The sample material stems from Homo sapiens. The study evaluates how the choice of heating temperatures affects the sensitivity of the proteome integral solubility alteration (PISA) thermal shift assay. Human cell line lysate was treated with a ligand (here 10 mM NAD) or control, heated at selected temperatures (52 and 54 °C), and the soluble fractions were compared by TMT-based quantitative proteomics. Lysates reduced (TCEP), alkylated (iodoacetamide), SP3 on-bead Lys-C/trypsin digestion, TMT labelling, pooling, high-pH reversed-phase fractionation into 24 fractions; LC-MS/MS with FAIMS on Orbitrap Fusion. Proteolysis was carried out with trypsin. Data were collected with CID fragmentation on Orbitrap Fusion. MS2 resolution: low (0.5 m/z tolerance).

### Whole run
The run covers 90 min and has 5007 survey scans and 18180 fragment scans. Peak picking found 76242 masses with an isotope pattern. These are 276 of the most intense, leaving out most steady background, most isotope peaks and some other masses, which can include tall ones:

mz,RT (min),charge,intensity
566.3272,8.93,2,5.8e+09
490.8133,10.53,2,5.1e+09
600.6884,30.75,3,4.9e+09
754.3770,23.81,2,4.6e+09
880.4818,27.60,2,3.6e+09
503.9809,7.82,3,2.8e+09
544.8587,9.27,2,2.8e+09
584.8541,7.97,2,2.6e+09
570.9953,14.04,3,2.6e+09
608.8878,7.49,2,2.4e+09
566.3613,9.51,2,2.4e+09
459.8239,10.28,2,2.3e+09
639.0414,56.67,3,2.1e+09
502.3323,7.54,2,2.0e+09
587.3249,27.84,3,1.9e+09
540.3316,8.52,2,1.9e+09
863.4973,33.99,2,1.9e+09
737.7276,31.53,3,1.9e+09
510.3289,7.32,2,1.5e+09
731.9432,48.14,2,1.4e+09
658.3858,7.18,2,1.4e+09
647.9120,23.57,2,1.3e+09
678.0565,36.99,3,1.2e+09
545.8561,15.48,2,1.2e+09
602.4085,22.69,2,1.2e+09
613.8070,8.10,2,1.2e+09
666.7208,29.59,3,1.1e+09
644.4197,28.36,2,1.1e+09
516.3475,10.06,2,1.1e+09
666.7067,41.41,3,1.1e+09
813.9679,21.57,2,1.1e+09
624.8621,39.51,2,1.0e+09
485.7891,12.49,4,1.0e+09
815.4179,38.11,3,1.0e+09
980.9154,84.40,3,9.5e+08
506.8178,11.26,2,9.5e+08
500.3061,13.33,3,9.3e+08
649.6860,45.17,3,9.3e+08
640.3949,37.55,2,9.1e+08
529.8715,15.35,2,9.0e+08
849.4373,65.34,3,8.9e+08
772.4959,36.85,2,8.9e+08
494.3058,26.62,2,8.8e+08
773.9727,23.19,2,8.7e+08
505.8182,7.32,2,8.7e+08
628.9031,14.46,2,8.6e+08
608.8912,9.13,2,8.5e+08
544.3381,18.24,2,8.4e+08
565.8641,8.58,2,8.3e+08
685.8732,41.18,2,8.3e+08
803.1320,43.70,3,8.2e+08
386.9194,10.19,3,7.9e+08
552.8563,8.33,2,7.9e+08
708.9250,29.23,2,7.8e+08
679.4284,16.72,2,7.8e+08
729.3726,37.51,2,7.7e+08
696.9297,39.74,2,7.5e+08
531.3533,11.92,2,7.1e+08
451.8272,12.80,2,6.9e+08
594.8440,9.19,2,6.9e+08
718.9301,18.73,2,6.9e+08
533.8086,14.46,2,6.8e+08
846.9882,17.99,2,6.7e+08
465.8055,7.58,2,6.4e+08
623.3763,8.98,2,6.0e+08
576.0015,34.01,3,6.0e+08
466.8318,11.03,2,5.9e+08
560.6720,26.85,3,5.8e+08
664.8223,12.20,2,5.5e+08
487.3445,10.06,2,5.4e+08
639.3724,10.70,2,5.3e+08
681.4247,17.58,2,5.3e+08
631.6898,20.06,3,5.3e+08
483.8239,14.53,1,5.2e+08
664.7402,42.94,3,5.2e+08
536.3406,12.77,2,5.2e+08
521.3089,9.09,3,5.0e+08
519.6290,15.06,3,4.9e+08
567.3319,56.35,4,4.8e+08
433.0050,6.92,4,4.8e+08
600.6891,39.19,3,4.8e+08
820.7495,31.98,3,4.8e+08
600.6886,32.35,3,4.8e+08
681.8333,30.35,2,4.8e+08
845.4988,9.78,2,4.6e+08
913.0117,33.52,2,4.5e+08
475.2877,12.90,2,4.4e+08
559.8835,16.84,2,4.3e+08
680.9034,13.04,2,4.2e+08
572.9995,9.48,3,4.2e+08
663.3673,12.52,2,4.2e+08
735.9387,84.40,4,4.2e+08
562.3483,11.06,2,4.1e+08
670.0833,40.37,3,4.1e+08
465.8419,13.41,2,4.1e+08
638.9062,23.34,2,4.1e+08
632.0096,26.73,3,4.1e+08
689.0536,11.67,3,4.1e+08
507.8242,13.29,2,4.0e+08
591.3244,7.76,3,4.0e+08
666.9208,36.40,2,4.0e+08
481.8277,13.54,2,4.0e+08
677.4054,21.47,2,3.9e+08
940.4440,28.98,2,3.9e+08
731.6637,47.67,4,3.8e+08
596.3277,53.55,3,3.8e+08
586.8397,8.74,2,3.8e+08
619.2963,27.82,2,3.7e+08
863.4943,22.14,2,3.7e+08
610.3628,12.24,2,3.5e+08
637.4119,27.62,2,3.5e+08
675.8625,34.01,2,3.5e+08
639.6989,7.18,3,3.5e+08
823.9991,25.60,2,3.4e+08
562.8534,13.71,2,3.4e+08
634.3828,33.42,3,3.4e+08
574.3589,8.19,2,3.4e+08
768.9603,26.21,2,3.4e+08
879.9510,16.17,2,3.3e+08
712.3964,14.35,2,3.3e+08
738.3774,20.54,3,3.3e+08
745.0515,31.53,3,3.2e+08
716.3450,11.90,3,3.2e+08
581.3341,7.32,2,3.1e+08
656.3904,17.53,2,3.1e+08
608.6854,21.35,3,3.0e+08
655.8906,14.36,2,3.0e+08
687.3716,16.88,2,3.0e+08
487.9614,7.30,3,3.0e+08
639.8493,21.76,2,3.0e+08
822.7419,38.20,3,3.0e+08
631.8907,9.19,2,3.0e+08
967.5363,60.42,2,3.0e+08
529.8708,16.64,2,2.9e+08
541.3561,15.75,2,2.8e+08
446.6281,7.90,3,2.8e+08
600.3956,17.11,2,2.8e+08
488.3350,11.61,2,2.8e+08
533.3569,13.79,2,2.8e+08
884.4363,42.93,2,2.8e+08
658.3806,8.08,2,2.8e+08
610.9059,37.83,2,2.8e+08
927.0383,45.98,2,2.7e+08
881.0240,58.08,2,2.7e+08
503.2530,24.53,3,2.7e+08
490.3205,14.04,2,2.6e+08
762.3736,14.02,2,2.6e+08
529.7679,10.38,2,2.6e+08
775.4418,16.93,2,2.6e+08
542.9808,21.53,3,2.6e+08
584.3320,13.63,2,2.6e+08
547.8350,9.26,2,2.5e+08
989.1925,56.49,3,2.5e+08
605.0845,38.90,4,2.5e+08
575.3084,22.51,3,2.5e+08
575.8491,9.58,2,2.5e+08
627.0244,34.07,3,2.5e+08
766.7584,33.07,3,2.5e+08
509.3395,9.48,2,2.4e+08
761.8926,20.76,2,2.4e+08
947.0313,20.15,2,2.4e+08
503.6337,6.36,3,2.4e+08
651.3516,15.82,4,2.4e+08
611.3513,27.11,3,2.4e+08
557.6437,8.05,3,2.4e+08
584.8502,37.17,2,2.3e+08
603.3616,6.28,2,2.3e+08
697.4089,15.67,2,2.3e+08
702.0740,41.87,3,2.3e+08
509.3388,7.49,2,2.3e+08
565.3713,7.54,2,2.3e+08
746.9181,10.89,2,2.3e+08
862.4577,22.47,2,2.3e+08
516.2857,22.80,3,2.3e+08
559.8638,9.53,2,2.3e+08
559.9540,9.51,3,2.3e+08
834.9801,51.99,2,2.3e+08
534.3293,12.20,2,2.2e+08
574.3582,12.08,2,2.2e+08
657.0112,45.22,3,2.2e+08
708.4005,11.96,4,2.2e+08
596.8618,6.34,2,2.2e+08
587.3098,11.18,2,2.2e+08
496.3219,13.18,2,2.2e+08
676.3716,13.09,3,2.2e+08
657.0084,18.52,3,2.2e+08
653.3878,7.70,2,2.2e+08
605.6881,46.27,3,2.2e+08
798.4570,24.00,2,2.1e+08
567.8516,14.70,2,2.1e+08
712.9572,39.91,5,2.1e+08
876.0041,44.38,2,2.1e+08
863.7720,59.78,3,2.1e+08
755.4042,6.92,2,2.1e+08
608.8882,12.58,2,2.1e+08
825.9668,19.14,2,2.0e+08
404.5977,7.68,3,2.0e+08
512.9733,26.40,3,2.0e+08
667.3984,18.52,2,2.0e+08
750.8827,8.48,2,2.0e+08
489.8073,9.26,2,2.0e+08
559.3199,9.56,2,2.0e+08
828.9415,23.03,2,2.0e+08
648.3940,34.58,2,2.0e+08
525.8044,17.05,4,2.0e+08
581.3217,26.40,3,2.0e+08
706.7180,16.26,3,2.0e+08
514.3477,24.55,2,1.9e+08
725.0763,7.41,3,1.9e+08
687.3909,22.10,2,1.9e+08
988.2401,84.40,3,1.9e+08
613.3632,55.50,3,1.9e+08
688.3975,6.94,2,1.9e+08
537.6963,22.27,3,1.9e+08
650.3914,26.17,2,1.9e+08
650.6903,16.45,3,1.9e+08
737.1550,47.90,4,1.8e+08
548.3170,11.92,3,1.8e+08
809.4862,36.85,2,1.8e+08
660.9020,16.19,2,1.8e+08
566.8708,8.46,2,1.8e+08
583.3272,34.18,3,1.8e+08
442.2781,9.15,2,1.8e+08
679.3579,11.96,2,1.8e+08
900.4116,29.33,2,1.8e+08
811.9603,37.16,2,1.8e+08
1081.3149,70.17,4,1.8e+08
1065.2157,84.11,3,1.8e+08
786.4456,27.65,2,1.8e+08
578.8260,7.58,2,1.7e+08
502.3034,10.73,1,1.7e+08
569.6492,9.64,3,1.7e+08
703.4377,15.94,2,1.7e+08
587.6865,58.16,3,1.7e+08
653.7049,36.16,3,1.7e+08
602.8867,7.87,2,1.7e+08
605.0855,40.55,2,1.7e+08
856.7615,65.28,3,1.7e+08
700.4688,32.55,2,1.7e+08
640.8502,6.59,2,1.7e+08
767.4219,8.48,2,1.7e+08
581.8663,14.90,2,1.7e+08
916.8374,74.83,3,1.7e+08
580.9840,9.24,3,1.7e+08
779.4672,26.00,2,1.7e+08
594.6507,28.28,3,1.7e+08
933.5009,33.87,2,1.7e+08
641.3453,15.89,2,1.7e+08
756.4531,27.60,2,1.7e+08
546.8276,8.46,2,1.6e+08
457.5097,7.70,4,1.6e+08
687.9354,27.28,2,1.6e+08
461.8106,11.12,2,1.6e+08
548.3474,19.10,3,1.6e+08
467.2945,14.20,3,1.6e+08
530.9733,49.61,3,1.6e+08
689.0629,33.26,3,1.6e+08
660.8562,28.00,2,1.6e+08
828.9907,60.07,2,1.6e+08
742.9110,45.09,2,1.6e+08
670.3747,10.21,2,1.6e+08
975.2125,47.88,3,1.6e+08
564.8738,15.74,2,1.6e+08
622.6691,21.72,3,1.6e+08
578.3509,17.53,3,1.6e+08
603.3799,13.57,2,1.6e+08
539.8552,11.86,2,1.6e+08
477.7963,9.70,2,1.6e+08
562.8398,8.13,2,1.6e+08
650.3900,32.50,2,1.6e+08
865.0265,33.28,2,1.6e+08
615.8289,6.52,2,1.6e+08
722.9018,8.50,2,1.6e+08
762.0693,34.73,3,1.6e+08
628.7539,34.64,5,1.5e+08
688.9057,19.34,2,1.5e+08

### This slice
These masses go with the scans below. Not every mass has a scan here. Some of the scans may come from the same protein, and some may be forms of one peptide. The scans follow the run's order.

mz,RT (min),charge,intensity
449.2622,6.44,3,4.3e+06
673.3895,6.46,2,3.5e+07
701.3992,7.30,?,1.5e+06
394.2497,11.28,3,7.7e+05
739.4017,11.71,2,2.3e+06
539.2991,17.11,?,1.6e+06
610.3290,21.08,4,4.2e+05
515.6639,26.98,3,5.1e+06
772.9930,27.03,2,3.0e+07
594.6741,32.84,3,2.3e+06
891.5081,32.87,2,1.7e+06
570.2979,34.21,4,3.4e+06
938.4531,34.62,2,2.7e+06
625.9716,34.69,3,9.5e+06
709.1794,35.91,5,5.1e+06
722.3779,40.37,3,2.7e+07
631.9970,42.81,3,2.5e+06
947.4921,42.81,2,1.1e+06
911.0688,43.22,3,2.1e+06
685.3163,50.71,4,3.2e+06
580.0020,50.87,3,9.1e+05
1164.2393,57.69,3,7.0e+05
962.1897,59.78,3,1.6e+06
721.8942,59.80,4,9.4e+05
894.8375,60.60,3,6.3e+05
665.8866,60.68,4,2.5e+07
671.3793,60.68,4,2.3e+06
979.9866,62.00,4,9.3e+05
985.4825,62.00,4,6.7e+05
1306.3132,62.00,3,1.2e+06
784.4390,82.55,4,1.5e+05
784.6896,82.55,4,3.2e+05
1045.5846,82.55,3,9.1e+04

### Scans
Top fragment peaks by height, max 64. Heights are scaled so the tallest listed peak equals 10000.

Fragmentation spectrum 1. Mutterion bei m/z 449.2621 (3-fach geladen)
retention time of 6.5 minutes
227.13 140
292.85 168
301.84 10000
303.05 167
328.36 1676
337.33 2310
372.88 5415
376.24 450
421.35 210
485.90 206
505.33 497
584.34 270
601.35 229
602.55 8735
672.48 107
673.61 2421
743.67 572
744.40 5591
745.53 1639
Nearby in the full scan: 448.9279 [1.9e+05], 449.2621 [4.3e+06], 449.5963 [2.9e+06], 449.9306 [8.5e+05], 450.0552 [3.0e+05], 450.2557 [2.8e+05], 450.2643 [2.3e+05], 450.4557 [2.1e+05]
Ion assignments: 301.84 is b4^2; 328.36 is b5-H2O^2 or y4-H2O^2; 337.33 is y4^2 or b5^2; 372.88 is y5^2 or b6^2; 376.24 is y1; 421.35 is b7^2; 485.90 is b8^2; 505.33 is y2; 602.55 is y3; 673.61 is y4 or b5; 744.40 is b6 or y5
Best hit: [TMT6plex]-DVASAAPEK[TMT6plex] - firm

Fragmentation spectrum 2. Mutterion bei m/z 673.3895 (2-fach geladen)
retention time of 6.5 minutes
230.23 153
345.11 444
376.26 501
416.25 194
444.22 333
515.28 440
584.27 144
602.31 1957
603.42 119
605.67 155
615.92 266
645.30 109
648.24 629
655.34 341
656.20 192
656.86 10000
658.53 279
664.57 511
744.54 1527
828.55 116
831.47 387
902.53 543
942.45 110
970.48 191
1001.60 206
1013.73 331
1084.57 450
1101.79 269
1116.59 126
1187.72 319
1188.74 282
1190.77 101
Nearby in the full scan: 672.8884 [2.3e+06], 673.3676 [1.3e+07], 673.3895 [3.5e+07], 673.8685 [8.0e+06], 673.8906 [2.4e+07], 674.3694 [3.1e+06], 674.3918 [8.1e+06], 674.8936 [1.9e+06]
Ion assignments: 345.11 is b1; 376.26 is y1; 416.25 is a2; 444.22 is b2; 515.28 is b3; 602.31 is y3 or b4; 664.57 is parent-H2O^2; 744.54 is y5; 831.47 is y6; 902.53 is y7; 970.48 is b8; 1001.60 is y8
Best hit: [TMT6plex]-DVASAAPEK[TMT6plex] - firm

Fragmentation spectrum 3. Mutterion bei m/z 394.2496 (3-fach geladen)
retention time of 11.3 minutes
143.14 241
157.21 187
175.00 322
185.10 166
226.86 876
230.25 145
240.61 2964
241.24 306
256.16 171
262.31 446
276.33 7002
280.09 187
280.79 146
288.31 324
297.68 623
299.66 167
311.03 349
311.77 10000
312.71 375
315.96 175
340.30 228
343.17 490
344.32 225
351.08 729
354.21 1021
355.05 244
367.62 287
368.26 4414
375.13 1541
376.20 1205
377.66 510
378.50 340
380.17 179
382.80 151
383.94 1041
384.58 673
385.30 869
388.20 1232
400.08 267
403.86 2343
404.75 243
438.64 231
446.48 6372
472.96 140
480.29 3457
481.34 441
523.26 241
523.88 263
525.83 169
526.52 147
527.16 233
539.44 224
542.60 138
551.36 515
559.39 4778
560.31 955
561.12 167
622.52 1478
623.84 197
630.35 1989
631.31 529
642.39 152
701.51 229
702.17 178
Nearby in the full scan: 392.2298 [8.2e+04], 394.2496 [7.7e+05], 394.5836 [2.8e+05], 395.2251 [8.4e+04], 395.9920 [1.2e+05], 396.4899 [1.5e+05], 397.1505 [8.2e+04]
Ion assignments: 175.00 is y1; 240.61 is b2^2; 276.33 is b3^2; 288.31 is y2; 311.77 is b4^2; 343.17 is b1; 368.26 is b5^2; 375.13 is y3; 388.20 is parent-H2O^3; 403.86 is b6^2; 446.48 is y4; 480.29 is b2; 481.34 is b2 13C; 523.26 is a3; 551.36 is b3; 559.39 is y5; 560.31 is y5 13C; 622.52 is b4; 630.35 is y6; 631.31 is y6 13C; 701.51 is y7
Best hit: [TMT6plex]-IHAALASLR - firm

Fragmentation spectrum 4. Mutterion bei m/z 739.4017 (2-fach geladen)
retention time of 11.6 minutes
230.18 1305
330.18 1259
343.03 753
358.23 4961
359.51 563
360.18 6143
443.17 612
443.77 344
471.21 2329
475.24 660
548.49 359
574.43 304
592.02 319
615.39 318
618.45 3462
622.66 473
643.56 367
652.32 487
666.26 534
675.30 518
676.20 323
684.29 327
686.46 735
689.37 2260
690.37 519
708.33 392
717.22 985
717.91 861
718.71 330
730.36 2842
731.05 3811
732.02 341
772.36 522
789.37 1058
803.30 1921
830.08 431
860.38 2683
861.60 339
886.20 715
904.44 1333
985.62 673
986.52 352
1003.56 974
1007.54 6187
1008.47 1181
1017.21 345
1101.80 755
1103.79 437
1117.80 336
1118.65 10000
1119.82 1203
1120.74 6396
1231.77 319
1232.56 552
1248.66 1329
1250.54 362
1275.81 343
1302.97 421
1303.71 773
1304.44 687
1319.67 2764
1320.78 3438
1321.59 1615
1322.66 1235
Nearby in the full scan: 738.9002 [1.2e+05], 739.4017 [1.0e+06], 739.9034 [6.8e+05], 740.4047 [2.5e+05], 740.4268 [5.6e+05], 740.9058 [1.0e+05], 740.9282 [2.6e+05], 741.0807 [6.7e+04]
Ion assignments: 330.18 is a1; 358.23 is b1; 360.18 is y3; 443.17 is a2; 471.21 is b2; 475.24 is y4; 574.43 is y5; 618.45 is b3; 675.30 is y6; 689.37 is b4; 690.37 is b4 13C; 730.36 is parent-H2O^2; 772.36 is y7-NH3; 789.37 is y7; 803.30 is b5; 860.38 is y8; 904.44 is b6; 985.62 is b7-H2O; 1003.56 is b7; 1007.54 is y9; 1008.47 is y9 13C; 1118.65 is b8; 1119.82 is b8 13C; 1120.74 is y10; 1232.56 is b9; 1303.71 is b10
Best hit: [TMT6plex]-QIFANTVDNAR - firm

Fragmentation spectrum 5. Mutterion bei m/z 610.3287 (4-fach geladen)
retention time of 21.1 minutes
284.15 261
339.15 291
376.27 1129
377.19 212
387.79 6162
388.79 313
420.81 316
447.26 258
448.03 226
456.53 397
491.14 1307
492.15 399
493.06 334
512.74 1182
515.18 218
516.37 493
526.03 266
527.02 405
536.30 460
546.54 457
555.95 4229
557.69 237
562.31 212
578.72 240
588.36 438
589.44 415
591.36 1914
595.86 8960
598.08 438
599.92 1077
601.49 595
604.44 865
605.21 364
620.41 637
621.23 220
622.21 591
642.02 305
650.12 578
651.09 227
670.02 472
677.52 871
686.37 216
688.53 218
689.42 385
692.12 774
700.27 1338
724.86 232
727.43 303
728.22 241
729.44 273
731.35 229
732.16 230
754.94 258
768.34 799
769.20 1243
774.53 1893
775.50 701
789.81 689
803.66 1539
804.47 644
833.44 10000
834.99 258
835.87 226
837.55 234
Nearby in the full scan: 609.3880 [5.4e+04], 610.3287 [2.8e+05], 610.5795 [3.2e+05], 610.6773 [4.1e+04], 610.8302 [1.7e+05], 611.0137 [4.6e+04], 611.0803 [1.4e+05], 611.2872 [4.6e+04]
Ion assignments: 376.27 is y1; 377.19 is y1 13C; 512.74 is y8^2; 595.86 is b10^2; 601.49 is y3; 677.52 is b5; 769.20 is y5; 803.66 is y14^2; 833.44 is b6
Best hit: [TMT6plex]-ADSSSRGSGRHSSPAPAQPK[TMT6plex] - good

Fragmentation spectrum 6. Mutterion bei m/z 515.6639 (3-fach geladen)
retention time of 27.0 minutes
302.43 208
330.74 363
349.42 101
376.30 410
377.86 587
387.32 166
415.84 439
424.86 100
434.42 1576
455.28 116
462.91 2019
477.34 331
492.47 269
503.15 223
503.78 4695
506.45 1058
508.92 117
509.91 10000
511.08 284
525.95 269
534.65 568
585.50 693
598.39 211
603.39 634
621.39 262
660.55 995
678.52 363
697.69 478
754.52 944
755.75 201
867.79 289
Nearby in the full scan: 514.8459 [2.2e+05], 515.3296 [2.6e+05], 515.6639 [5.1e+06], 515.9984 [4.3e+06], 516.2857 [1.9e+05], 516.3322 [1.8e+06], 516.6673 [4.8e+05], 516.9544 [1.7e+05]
Ion assignments: 376.30 is y1; 377.86 is b6^2; 415.84 is y7-H2O^2; 434.42 is b7^2; 462.91 is b8^2; 477.34 is y2; 506.45 is b9^2; 509.91 is parent-H2O^3; 525.95 is b10-H2O^2; 585.50 is b11^2; 598.39 is b4; 603.39 is y4-H2O; 621.39 is y4; 660.55 is y5-H2O; 678.52 is y5; 754.52 is b6
Best hit: [TMT6plex]-GVLVVGIGSGTK[TMT6plex] - firm

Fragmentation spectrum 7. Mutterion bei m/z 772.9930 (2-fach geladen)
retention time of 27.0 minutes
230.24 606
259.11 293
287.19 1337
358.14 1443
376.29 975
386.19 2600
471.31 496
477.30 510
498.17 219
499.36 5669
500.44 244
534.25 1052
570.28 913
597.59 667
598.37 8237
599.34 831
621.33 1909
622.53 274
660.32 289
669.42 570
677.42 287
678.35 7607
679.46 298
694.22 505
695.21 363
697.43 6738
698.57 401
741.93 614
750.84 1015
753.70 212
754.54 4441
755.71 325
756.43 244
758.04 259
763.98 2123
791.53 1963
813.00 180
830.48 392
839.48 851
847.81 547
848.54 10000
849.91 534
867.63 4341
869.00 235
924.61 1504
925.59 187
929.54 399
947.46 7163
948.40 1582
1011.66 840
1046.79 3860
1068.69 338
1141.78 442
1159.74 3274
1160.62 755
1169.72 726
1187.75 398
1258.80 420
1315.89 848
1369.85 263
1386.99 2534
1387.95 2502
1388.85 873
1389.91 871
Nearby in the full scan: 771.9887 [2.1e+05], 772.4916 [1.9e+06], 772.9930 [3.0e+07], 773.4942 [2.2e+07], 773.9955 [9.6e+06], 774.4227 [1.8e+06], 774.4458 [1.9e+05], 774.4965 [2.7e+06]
The same neutral mass as scan 6, in a different charge state and at about the same time. Recurring here: scan 6's b4, b6, y1, y2, y4 and y5.
Ion assignments: 259.11 is a1; 287.19 is b1; 358.14 is a2 or y1-H2O; 376.29 is y1; 386.19 is b2; 471.31 is a3; 477.30 is y2; 499.36 is b3; 500.44 is b3 13C; 534.25 is y3; 570.28 is a4; 598.37 is b4; 599.34 is b4 13C; 621.33 is y4; 660.32 is y5-H2O; 669.42 is a5; 678.35 is y5; 697.43 is b5; 698.57 is b5 13C; 754.54 is b6; 755.71 is b6 13C; 763.98 is parent-H2O^2; 791.53 is y6; 830.48 is y7-H2O; 848.54 is y7; 867.63 is b7; 924.61 is b8; 925.59 is b8 13C; 929.54 is y8-H2O; 947.46 is y8; 948.40 is y8 13C; 1011.66 is b9; 1046.79 is y9; 1068.69 is b10; 1159.74 is y10; 1160.62 is y10 13C; 1169.72 is b11; 1258.80 is y11
Best hit: [TMT6plex]-GVLVVGIGSGTK[TMT6plex] - firm

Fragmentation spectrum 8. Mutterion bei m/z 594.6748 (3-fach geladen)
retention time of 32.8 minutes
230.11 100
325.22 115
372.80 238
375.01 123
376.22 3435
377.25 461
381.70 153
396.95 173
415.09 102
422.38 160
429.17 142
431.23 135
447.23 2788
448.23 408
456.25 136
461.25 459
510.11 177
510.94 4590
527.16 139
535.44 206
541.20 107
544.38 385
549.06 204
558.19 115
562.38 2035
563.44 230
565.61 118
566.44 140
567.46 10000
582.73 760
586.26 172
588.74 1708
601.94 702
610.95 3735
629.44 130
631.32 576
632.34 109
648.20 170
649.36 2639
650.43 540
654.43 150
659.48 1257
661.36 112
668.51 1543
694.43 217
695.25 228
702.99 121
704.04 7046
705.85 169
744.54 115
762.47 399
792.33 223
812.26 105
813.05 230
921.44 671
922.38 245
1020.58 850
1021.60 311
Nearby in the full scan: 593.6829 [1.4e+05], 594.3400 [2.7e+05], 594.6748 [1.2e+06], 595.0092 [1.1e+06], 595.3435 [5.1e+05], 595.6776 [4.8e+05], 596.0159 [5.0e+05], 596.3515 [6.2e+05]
Ion assignments: 376.22 is y1; 377.25 is y1 13C; 447.23 is y2; 448.23 is y2 13C; 461.25 is b6^2; 510.94 is b7^2; 544.38 is y3-H2O; 562.38 is y3; 563.44 is y3 13C; 567.46 is b8^2; 588.74 is parent-H2O^3; 601.94 is b9-H2O^2; 610.95 is b9^2; 631.32 is y4-H2O; 632.34 is y4-H2O 13C; 649.36 is y4; 650.43 is y4 13C; 659.48 is b10-H2O^2; 668.51 is b10^2; 704.04 is b11^2; 762.47 is y5; 792.33 is b5; 921.44 is b6; 922.38 is b6 13C; 1020.58 is b7; 1021.60 is b7 13C
Best hit: [TMT6plex]-ISQAYEVLSDAK[TMT6plex] - firm

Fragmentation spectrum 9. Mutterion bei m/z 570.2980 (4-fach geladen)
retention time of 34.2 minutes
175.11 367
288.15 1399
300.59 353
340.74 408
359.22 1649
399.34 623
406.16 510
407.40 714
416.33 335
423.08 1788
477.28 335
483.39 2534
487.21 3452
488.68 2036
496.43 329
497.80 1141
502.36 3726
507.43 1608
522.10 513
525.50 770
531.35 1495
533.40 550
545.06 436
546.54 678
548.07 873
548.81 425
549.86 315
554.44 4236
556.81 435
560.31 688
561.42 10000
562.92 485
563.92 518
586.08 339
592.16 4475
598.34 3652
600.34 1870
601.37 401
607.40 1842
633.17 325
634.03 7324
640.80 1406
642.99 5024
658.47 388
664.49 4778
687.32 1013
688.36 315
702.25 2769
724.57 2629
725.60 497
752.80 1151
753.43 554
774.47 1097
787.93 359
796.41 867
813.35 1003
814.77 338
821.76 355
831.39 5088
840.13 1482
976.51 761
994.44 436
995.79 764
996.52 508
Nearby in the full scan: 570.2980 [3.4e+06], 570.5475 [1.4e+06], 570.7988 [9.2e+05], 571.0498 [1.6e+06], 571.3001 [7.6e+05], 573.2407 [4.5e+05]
Ion assignments: 175.11 is y1; 288.15 is y2; 340.74 is b4^2; 359.22 is y3; 406.16 is b5^2; 416.33 is y8^2; 487.21 is y4; 488.68 is y9-H2O^2; 497.80 is y9^2; 507.43 is b7^2; 533.40 is y10^2; 563.92 is b8^2; 598.34 is b9-H2O^2; 600.34 is y5; 601.37 is y5 13C; 607.40 is b9^2; 642.99 is b10^2; 687.32 is y6; 688.36 is y6 13C; 724.57 is b11^2; 752.80 is b12^2; 774.47 is y7; 796.41 is b13^2; 813.35 is y8-H2O; 831.39 is y8; 840.13 is b14^2; 976.51 is y9-H2O; 994.44 is y9
Best hit: [TMT6plex]-HEALMSDLSAYGSSIQALR - firm

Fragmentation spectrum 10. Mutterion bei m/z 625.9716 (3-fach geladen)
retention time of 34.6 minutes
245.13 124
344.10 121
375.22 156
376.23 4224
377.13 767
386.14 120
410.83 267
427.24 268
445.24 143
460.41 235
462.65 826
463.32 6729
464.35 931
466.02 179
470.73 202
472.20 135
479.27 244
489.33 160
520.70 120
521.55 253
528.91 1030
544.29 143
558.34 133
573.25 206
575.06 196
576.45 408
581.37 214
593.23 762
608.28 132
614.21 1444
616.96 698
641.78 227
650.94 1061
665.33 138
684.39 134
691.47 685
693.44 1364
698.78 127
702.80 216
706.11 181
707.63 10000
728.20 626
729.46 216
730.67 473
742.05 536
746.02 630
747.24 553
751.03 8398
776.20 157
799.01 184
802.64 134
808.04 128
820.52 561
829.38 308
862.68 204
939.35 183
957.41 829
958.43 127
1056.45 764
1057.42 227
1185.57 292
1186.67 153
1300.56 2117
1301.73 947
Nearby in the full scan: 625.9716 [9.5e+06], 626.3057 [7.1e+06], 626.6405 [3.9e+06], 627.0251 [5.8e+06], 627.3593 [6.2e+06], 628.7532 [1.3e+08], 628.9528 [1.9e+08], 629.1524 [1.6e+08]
Ion assignments: 376.23 is y1; 377.13 is y1 13C; 410.83 is y5^2; 460.41 is y6^2; 463.32 is y2; 464.35 is y2 13C; 479.27 is b9^2; 528.91 is b10^2; 576.45 is y3; 581.37 is b5; 593.23 is b11^2; 641.78 is b12-H2O^2; 650.94 is b12^2; 691.47 is y4; 707.63 is b13^2; 728.20 is b6; 742.05 is b14-H2O^2; 751.03 is b14^2; 820.52 is y5; 829.38 is b7; 957.41 is b9; 958.43 is b9 13C; 1056.45 is b10; 1057.42 is b10 13C; 1185.57 is b11; 1186.67 is b11 13C; 1300.56 is b12; 1301.73 is b12 13C
Best hit: TC[Carbamidomethyl]GFDFTGAVEDISK[TMT6plex] - firm

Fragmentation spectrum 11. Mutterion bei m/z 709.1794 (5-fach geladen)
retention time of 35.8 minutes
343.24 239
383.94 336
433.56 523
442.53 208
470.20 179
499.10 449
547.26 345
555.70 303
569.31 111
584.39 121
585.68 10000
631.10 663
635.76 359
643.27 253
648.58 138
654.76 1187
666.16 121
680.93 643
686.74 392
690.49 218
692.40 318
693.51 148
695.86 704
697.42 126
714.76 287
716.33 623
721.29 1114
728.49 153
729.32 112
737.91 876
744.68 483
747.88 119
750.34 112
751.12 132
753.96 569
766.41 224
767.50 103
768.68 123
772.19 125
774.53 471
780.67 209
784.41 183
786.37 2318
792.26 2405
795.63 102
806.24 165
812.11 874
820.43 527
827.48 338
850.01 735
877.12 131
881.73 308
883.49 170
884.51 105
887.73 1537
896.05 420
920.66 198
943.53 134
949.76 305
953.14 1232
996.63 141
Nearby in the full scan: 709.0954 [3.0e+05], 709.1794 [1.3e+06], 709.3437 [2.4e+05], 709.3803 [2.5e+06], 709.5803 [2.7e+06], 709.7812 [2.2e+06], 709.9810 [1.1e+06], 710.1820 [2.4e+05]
Ion assignments: 343.24 is b1; 585.68 is y7^2; 654.76 is y15^3; 690.49 is y3; 692.40 is y9^2; 721.29 is y10^2; 766.41 is b5-H2O; 767.50 is b5-H2O 13C; 812.11 is y19^3
Best hit: [TMT6plex]-IPEQSVLLLHAC[Trioxidation]AHNPTGVDPRPEQWK[TMT6plex] - fair

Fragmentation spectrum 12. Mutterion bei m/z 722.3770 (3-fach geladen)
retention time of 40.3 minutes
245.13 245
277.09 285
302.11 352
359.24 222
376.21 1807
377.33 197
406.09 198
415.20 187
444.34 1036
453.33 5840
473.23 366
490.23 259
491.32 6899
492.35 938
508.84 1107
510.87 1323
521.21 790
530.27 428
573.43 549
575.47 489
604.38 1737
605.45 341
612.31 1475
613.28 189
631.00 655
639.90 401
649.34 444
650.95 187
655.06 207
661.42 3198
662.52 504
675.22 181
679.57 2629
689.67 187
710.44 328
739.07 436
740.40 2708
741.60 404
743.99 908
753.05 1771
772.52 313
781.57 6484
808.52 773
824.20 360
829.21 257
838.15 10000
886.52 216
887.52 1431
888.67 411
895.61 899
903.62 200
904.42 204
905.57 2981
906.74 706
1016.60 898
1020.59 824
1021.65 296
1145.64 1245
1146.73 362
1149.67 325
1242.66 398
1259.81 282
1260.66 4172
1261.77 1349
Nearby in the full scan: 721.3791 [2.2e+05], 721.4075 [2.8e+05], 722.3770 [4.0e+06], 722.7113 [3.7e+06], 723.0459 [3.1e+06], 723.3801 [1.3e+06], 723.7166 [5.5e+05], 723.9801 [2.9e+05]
Ion assignments: 376.21 is y1; 377.33 is y1 13C; 444.34 is b6^2 or y6-H2O^2; 453.33 is y6^2; 473.23 is y2-H2O; 491.32 is y2; 492.35 is y2 13C; 508.84 is b7^2; 510.87 is y7^2; 573.43 is b8^2; 575.47 is y8^2; 604.38 is y3; 605.45 is y3 13C; 612.31 is b4; 613.28 is b4 13C; 639.90 is y9^2; 661.42 is y4; 662.52 is y4 13C; 679.57 is b10^2; 740.40 is b5; 743.99 is b11-H2O^2; 753.05 is b11^2; 772.52 is b12-H2O^2; 781.57 is b12^2; 808.52 is y5; 838.15 is b13^2; 886.52 is b14-H2O^2; 887.52 is b6; 888.67 is b6 13C; 895.61 is b14^2; 905.57 is y6; 906.74 is y6 13C; 1016.60 is b7; 1020.59 is y7; 1021.65 is y7 13C; 1145.64 is b8; 1146.73 is b8 13C; 1149.67 is y8; 1242.66 is b9-H2O; 1260.66 is b9; 1261.77 is b9 13C
Best hit: [TMT6plex]-EGPVQFEEDPFGLDK[TMT6plex] - firm

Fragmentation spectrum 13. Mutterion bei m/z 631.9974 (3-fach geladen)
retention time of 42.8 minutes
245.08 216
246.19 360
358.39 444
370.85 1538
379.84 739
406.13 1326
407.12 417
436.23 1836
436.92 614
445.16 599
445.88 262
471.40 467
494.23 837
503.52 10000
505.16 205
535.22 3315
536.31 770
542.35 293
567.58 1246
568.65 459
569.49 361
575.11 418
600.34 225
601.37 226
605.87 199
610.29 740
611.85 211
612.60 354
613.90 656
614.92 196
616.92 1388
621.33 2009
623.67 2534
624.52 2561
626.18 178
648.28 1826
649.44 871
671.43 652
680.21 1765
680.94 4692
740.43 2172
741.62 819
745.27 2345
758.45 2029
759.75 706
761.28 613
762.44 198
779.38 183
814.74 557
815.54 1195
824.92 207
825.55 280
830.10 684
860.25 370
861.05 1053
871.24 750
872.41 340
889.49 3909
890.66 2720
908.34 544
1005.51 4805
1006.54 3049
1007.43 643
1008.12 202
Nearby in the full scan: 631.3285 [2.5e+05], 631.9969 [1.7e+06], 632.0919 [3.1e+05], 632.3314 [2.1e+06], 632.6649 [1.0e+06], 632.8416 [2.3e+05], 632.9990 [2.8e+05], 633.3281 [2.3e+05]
Ion assignments: 246.19 is y2; 406.13 is y3; 407.12 is y3 13C; 436.23 is b7-H2O^2; 471.40 is b3; 494.23 is b8^2 or y8-H2O^2; 503.52 is y8^2; 535.22 is y4; 536.31 is y4 13C; 542.35 is b4; 567.58 is b9^2; 623.67 is b10^2; 648.28 is y5; 649.44 is y5 13C; 671.43 is b5; 680.21 is b11^2; 740.43 is b6-H2O; 741.62 is b6-H2O 13C; 745.27 is b12^2; 758.45 is b6; 824.92 is b13^2; 889.49 is b7; 890.66 is b7 13C; 1005.51 is y8; 1006.54 is y8 13C
Best hit: [TMT6plex]-VAAAESMPFLLEC[Carbamidomethyl]AR - firm

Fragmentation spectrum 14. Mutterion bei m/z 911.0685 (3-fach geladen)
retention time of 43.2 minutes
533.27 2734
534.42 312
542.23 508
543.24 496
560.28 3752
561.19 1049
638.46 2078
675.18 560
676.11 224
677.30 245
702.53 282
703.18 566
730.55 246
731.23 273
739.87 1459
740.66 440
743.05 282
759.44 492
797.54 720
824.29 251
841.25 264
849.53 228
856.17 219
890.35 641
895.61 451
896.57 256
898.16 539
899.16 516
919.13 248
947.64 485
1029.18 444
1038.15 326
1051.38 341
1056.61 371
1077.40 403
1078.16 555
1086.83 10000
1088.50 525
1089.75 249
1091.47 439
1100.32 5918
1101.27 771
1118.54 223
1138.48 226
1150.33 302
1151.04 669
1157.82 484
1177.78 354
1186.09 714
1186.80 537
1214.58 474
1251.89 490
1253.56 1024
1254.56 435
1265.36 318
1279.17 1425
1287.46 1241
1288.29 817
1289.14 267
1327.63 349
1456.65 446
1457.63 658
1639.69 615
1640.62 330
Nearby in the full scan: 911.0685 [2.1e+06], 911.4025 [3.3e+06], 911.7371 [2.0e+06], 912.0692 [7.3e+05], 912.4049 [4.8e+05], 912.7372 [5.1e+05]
Ion assignments: 533.27 is b3; 534.42 is b3 13C; 542.23 is y4-H2O; 560.28 is y4; 561.19 is y4 13C; 675.18 is y5; 676.11 is y5 13C; 677.30 is b5; 739.87 is y11^2; 759.44 is b13^2; 797.54 is y12^2; 824.29 is b6; 890.35 is y14^2; 895.61 is b7; 896.57 is b7 13C; 919.13 is y15^2; 1051.38 is y8; 1056.61 is y18^2; 1086.83 is b18^2; 1100.32 is y19^2; 1138.48 is b10; 1186.09 is b20^2; 1214.58 is y9; 1253.56 is b11; 1254.56 is b11 13C; 1279.17 is b21^2; 1327.63 is y10
Best hit: [TMT6plex]-GMDSGFAGGEDEIYNVYDQAWR + a sodium ion in place of a proton (+21.982 Da) (site open) - good

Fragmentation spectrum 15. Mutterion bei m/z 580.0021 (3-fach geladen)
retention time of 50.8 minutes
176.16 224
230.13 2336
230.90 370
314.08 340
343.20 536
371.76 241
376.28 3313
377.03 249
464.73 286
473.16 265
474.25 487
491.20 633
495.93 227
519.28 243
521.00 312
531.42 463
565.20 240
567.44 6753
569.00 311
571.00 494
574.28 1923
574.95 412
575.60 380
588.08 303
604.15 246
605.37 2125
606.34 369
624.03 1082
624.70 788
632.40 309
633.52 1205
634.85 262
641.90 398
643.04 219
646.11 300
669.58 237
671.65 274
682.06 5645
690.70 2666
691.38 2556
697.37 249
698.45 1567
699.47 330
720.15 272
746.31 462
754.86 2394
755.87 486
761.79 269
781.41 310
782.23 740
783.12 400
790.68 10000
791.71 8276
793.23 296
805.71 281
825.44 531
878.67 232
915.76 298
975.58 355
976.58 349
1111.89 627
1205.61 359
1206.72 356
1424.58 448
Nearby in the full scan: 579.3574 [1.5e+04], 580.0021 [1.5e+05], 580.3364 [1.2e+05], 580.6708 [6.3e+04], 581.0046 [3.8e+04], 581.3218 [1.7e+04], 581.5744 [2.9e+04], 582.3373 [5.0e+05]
Ion assignments: 343.20 is b1; 371.76 is y4^2; 376.28 is y1; 464.73 is y5^2; 474.25 is y2-NH3; 491.20 is y2; 567.44 is b7^2; 574.28 is parent-H2O^3; 605.37 is y3; 606.34 is y3 13C; 624.03 is b8^2; 641.90 is y8^2; 682.06 is b9^2; 697.37 is b4; 698.45 is y9^2
Best hit: [TMT6plex]-LIIQIWDNDK[TMT6plex], carrying a sodium ion in place of a proton (+21.982 Da) at an undetermined site - good

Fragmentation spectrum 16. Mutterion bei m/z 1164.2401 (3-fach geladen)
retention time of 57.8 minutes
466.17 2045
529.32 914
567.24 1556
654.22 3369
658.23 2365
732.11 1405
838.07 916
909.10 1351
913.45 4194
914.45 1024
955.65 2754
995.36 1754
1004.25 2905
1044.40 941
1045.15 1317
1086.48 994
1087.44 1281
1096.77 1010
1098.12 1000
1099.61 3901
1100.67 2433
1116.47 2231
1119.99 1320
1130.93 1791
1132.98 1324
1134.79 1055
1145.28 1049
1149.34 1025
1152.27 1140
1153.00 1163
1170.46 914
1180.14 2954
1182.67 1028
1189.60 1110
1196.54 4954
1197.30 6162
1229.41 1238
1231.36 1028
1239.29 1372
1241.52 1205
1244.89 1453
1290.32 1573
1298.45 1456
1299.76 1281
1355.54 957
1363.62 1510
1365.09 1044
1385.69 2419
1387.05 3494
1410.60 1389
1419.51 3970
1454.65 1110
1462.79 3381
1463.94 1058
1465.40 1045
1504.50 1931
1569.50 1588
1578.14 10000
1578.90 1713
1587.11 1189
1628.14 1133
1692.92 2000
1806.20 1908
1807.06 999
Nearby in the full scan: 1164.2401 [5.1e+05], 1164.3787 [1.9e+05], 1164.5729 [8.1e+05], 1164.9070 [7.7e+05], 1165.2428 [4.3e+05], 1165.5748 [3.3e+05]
Ion assignments: 466.17 is y4; 529.32 is b3; 567.24 is y5; 654.22 is y6; 913.45 is y8; 914.45 is y8 13C; 955.65 is b7; 1004.25 is b16^2; 1086.48 is b8; 1099.61 is y10; 1100.67 is y10 13C; 1152.27 is b19-H2O^2; 1170.46 is y11; 1196.54 is b20^2; 1298.45 is y12; 1363.62 is b10; 1385.69 is y13; 1419.51 is b24^2; 1462.79 is b11 or b25^2; 1504.50 is b26-H2O^2; 1578.14 is b27-H2O^2; 1587.11 is b27^2; 1692.92 is b13
Best hit: [TMT6plex]-VSLEPSIMYNVTELNSVSQAGEC[Carbamidomethyl]VSTFGSR - firm

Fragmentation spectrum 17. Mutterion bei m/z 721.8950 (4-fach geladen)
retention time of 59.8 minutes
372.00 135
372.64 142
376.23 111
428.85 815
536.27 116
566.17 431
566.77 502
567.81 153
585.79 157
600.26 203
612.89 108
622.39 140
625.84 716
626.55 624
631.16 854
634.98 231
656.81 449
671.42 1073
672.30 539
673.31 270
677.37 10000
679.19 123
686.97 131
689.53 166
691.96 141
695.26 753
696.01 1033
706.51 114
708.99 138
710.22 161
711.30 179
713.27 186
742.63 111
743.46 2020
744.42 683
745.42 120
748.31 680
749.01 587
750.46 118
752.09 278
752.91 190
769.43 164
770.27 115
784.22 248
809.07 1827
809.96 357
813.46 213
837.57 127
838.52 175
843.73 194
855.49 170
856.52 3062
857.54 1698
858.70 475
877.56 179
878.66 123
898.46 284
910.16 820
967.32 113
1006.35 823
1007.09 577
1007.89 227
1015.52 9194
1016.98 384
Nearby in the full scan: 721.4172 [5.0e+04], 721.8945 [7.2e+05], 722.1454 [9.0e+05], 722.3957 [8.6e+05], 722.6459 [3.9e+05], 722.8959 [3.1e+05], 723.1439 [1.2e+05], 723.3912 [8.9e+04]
Ion assignments: 428.85 is b6^2; 625.84 is b10-H2O^2; 631.16 is y8^2; 634.98 is b10^2; 677.37 is y15^3; 743.46 is b5; 744.42 is b5 13C; 752.09 is y10^2; 809.07 is y11^2; 856.52 is b6; 857.54 is b6 13C; 1006.35 is y15-H2O^2 or y15-NH3^2
Best hit: [TMT6plex]-LSLEAIPDTVNLEEPFHITC[Carbamidomethyl]K[TMT6plex] - firm

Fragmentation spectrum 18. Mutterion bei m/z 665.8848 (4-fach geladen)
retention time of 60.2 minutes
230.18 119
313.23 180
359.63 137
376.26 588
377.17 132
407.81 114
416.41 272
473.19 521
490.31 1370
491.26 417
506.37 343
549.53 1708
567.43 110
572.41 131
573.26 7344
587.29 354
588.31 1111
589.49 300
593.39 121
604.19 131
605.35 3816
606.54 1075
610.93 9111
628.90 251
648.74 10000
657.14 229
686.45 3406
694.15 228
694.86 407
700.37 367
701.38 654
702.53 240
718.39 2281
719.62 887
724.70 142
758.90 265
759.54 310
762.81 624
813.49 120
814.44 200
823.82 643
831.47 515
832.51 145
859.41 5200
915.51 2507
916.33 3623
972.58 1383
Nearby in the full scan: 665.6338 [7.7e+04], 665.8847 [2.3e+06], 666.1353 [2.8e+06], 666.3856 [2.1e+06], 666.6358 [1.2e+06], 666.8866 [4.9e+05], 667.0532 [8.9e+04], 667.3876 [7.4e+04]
Ion assignments: 376.26 is y1; 377.17 is y1 13C; 416.41 is y5^2; 490.31 is y2; 491.26 is y2 13C; 588.31 is y3-NH3; 589.49 is y3-NH3 13C; 605.35 is y3; 606.54 is y3 13C; 701.38 is y4-NH3; 702.53 is y4-NH3 13C; 718.39 is y4; 758.90 is b10^2; 831.47 is y5; 832.51 is y5 13C; 859.41 is y14^2 or b12^2; 915.51 is b13^2; 916.33 is y15^2
Best hit: [TMT6plex]-K[TMT6plex]IEDLGAAMEEALILDNK[TMT6plex] - firm

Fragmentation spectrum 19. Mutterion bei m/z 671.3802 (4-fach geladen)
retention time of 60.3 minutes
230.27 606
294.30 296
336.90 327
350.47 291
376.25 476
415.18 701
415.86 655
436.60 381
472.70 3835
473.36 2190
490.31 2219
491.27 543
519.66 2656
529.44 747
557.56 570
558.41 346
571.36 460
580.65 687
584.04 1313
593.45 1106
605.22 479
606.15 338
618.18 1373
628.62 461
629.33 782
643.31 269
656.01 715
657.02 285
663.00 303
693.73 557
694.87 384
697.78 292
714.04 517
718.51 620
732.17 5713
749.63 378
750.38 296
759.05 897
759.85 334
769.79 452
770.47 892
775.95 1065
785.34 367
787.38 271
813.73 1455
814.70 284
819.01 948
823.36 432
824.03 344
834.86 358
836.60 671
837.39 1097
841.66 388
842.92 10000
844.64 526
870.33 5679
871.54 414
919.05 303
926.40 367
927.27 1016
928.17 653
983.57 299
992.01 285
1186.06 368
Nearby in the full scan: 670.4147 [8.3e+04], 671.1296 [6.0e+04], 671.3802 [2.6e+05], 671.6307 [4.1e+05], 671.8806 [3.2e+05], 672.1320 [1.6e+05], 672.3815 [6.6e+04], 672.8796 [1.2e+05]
Relative to scan 18, the neutral mass is about 21.98 Da heavier. Recurring here: that scan's b10^2, y1, y2, y3 and y4.
Ion assignments: 376.25 is y1; 472.70 is b4^2 or y6^2; 490.31 is y2; 491.27 is y2 13C; 584.04 is y8^2; 593.45 is b7^2; 605.22 is y3; 714.04 is y10^2; 718.51 is y4; 749.63 is y11^2; 759.05 is b10^2; 775.95 is y12-H2O^2; 813.73 is y13^2; 870.33 is y14^2 or b12^2; 992.01 is y16^2
Best hit: [TMT6plex]-K[TMT6plex]IEDLGAAMEEALILDNK[TMT6plex] with a sodium ion in place of a proton (+21.982 Da) (unlocalised) - good

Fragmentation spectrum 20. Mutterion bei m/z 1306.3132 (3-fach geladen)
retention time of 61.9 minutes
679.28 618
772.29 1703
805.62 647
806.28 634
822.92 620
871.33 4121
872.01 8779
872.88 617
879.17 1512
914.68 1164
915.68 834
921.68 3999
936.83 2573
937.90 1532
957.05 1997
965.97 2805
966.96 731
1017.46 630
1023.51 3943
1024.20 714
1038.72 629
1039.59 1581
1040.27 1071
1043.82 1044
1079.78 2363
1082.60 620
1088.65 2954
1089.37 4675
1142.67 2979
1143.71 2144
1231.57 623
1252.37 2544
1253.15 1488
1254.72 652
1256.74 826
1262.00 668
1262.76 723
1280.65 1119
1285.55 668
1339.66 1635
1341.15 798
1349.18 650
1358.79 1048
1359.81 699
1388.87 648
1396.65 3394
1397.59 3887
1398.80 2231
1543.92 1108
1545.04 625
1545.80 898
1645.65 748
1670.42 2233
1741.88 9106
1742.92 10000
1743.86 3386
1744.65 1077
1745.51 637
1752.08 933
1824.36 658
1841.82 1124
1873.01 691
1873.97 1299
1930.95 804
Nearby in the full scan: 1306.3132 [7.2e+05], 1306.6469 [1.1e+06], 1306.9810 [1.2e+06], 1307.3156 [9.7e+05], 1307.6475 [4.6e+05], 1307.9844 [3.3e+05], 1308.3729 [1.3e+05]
Ion assignments: 772.29 is y13^2 or b14^2; 806.28 is y7; 871.33 is y15^2; 914.68 is b8; 915.68 is b8 13C; 936.83 is b17^2; 965.97 is b18^2; 1043.82 is b9; 1079.78 is b20-H2O^2; 1082.60 is y9; 1088.65 is b20^2; 1142.67 is b10; 1143.71 is b10 13C; 1252.37 is y22^2 or b23-H2O^2; 1256.74 is b11; 1280.65 is y23^2 or b24-H2O^2; 1339.66 is y11; 1396.65 is y12; 1543.92 is b14 or y13; 1741.88 is y15; 1742.92 is y15 13C; 1873.01 is b17
Best hit: [TMT6plex]-IAASGGEVEVNTGETEVGFVPTFGPC[Carbamidomethyl]YLNLYGSPR - good

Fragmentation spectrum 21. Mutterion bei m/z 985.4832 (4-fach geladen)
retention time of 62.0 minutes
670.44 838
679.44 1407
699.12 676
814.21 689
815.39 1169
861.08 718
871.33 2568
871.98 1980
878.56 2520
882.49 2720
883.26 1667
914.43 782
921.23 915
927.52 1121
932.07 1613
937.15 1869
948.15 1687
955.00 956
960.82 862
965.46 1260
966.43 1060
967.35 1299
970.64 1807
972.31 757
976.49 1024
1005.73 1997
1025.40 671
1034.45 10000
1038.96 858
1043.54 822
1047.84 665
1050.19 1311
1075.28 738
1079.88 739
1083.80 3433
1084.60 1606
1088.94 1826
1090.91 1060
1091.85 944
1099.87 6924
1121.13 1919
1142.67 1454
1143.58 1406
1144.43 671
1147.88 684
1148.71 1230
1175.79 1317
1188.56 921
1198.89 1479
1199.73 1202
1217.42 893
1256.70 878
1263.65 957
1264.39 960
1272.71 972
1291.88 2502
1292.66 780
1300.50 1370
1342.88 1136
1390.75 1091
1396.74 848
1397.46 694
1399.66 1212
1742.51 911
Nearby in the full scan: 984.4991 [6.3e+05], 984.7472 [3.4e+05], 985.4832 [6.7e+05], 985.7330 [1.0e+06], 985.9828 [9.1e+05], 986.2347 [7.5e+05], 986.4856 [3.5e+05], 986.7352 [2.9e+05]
Ion assignments: none
Best hit: unknown

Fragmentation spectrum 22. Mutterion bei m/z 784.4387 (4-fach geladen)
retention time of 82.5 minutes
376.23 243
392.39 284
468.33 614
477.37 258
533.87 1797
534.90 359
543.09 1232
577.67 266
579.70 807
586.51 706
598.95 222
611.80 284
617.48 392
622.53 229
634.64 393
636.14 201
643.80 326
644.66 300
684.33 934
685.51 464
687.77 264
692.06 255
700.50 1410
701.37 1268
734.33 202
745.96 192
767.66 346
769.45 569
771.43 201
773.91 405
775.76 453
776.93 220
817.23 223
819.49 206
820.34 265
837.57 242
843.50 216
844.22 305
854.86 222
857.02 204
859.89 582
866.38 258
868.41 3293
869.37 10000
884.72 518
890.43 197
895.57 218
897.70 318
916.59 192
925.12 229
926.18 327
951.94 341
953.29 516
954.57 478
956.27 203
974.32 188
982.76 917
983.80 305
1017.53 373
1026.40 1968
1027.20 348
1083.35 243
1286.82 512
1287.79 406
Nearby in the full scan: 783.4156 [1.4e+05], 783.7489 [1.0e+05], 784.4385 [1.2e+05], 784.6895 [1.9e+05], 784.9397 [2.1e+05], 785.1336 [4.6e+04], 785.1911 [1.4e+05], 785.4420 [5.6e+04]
Ion assignments: 543.09 is b8^2; 579.70 is y16^3; 684.33 is b4 or y12^2; 700.50 is b11^2; 769.45 is y14^2; 868.41 is y16^2; 925.12 is y17^2; 982.76 is y18^2 or b17^2; 1026.40 is y19^2; 1286.82 is b10; 1287.79 is b10 13C
Best hit: [TMT6plex]-LLEVVTSISDIPTGIPVHLELASMTNR - good

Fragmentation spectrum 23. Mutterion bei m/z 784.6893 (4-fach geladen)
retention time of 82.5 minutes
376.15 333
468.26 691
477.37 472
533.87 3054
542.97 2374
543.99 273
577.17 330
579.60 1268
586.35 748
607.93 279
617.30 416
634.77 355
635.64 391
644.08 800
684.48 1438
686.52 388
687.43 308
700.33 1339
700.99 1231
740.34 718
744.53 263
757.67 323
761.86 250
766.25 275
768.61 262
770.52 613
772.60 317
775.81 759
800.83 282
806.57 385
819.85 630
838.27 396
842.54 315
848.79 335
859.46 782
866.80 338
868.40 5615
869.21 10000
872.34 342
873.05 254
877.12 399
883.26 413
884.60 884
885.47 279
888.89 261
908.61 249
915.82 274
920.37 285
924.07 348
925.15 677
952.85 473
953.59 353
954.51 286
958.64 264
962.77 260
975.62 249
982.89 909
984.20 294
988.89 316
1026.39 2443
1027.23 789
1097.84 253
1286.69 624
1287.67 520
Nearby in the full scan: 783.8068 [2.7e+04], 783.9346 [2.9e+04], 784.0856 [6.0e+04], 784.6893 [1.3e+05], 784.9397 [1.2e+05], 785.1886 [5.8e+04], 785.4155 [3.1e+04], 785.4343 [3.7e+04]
Ion assignments: 542.97 is b8^2; 579.60 is y16^3; 684.48 is b4; 700.33 is b11^2; 868.40 is y16^2; 884.60 is b6 or b15^2; 953.59 is b7-H2O; 982.89 is b17^2 or y18^2; 1026.39 is y19^2; 1286.69 is b10; 1287.67 is b10 13C
Best hit: [TMT6plex]-LLEVVTSISDIPTGIPVHLELASMTNR picked at isotope +1 - good

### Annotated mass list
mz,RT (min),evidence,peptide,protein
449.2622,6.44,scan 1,[TMT6plex]-DVASAAPEK[TMT6plex],POLDIP2
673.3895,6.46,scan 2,[TMT6plex]-DVASAAPEK[TMT6plex],POLDIP2
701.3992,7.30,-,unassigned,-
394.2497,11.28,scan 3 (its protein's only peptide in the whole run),[TMT6plex]-IHAALASLR,TTC39C (rests on one peptide)
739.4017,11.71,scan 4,[TMT6plex]-QIFANTVDNAR,KRT18 (or a close relative)
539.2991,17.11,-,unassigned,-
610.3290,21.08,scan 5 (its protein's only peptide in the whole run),[TMT6plex]-ADSSSRGSGRHSSPAPAQPK[TMT6plex],USP31 (rests on one peptide)
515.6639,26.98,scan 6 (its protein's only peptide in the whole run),[TMT6plex]-GVLVVGIGSGTK[TMT6plex],TRUB1 (rests on one peptide)
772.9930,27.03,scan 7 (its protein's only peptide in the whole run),[TMT6plex]-GVLVVGIGSGTK[TMT6plex],TRUB1 (rests on one peptide)
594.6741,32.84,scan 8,[TMT6plex]-ISQAYEVLSDAK[TMT6plex],DNAJA1
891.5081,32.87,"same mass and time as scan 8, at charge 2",[TMT6plex]-ISQAYEVLSDAK[TMT6plex],DNAJA1
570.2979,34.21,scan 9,[TMT6plex]-HEALMSDLSAYGSSIQALR,SPTAN1
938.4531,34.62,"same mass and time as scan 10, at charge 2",TC[Carbamidomethyl]GFDFTGAVEDISK[TMT6plex],GOT2
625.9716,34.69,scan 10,TC[Carbamidomethyl]GFDFTGAVEDISK[TMT6plex],GOT2
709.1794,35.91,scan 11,[TMT6plex]-IPEQSVLLLHAC[Trioxidation]AHNPTGVDPRPEQWK[TMT6plex] (uncertain),"GOT2, if the peptide is right"
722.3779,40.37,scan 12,[TMT6plex]-EGPVQFEEDPFGLDK[TMT6plex],SNW1
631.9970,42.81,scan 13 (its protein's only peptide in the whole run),[TMT6plex]-VAAAESMPFLLEC[Carbamidomethyl]AR,RANBP6 (rests on one peptide)
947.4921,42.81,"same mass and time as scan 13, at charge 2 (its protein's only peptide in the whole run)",[TMT6plex]-VAAAESMPFLLEC[Carbamidomethyl]AR,RANBP6 (rests on one peptide)
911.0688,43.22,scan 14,"[TMT6plex]-GMDSGFAGGEDEIYNVYDQAWR and a sodium ion in place of a proton (+21.982 Da), position not fixed by the fragments",SNW1
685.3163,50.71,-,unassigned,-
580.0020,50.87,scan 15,[TMT6plex]-LIIQIWDNDK[TMT6plex] + a sodium ion in place of a proton (+21.982 Da) (site open),MYOF
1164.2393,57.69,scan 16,[TMT6plex]-VSLEPSIMYNVTELNSVSQAGEC[Carbamidomethyl]VSTFGSR,TRAPPC13
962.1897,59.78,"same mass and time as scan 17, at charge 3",[TMT6plex]-LSLEAIPDTVNLEEPFHITC[Carbamidomethyl]K[TMT6plex],TRAPPC13
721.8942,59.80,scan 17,[TMT6plex]-LSLEAIPDTVNLEEPFHITC[Carbamidomethyl]K[TMT6plex],TRAPPC13
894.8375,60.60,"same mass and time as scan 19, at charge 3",[TMT6plex]-K[TMT6plex]IEDLGAAMEEALILDNK[TMT6plex] + a sodium ion in place of a proton (+21.982 Da) (site open),SPTAN1
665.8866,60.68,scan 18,[TMT6plex]-K[TMT6plex]IEDLGAAMEEALILDNK[TMT6plex],SPTAN1
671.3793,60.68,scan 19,[TMT6plex]-K[TMT6plex]IEDLGAAMEEALILDNK[TMT6plex] with a sodium ion in place of a proton (+21.982 Da) (unlocalised),SPTAN1
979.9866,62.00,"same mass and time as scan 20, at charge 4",[TMT6plex]-IAASGGEVEVNTGETEVGFVPTFGPC[Carbamidomethyl]YLNLYGSPR,a variant or close relative of MYOF
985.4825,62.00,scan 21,unassigned,-
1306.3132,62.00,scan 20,[TMT6plex]-IAASGGEVEVNTGETEVGFVPTFGPC[Carbamidomethyl]YLNLYGSPR,a variant or close relative of MYOF
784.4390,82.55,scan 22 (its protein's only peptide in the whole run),[TMT6plex]-LLEVVTSISDIPTGIPVHLELASMTNR,ADPGK (rests on one peptide)
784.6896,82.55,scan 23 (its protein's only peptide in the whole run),[TMT6plex]-LLEVVTSISDIPTGIPVHLELASMTNR picked at isotope +1,ADPGK (rests on one peptide)
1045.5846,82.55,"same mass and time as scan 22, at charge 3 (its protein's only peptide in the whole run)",[TMT6plex]-LLEVVTSISDIPTGIPVHLELASMTNR,ADPGK (rests on one peptide)

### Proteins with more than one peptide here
- Scans 9, 18 and 19: 2 peptides of Spectrin alpha chain, non-erythrocytic 1 (SPTAN1, Q13813). These scans cover residues 932-950 and 2264-2281 of its 2472 residues.
- Scans 12 and 14: 2 peptides of SNW domain-containing protein 1 (SNW1, Q13573). These scans cover residues 417-438 and 489-503 of its 536 residues.
- Scans 15 and 20: 2 peptides of Myoferlin (MYOF, Q9NZM1) or of its close relatives.
- Scans 16 and 17: 2 peptides of Trafficking protein particle complex subunit 13 (TRAPPC13, A5PLN9). These scans cover residues 211-240 and 308-328 of its 417 residues.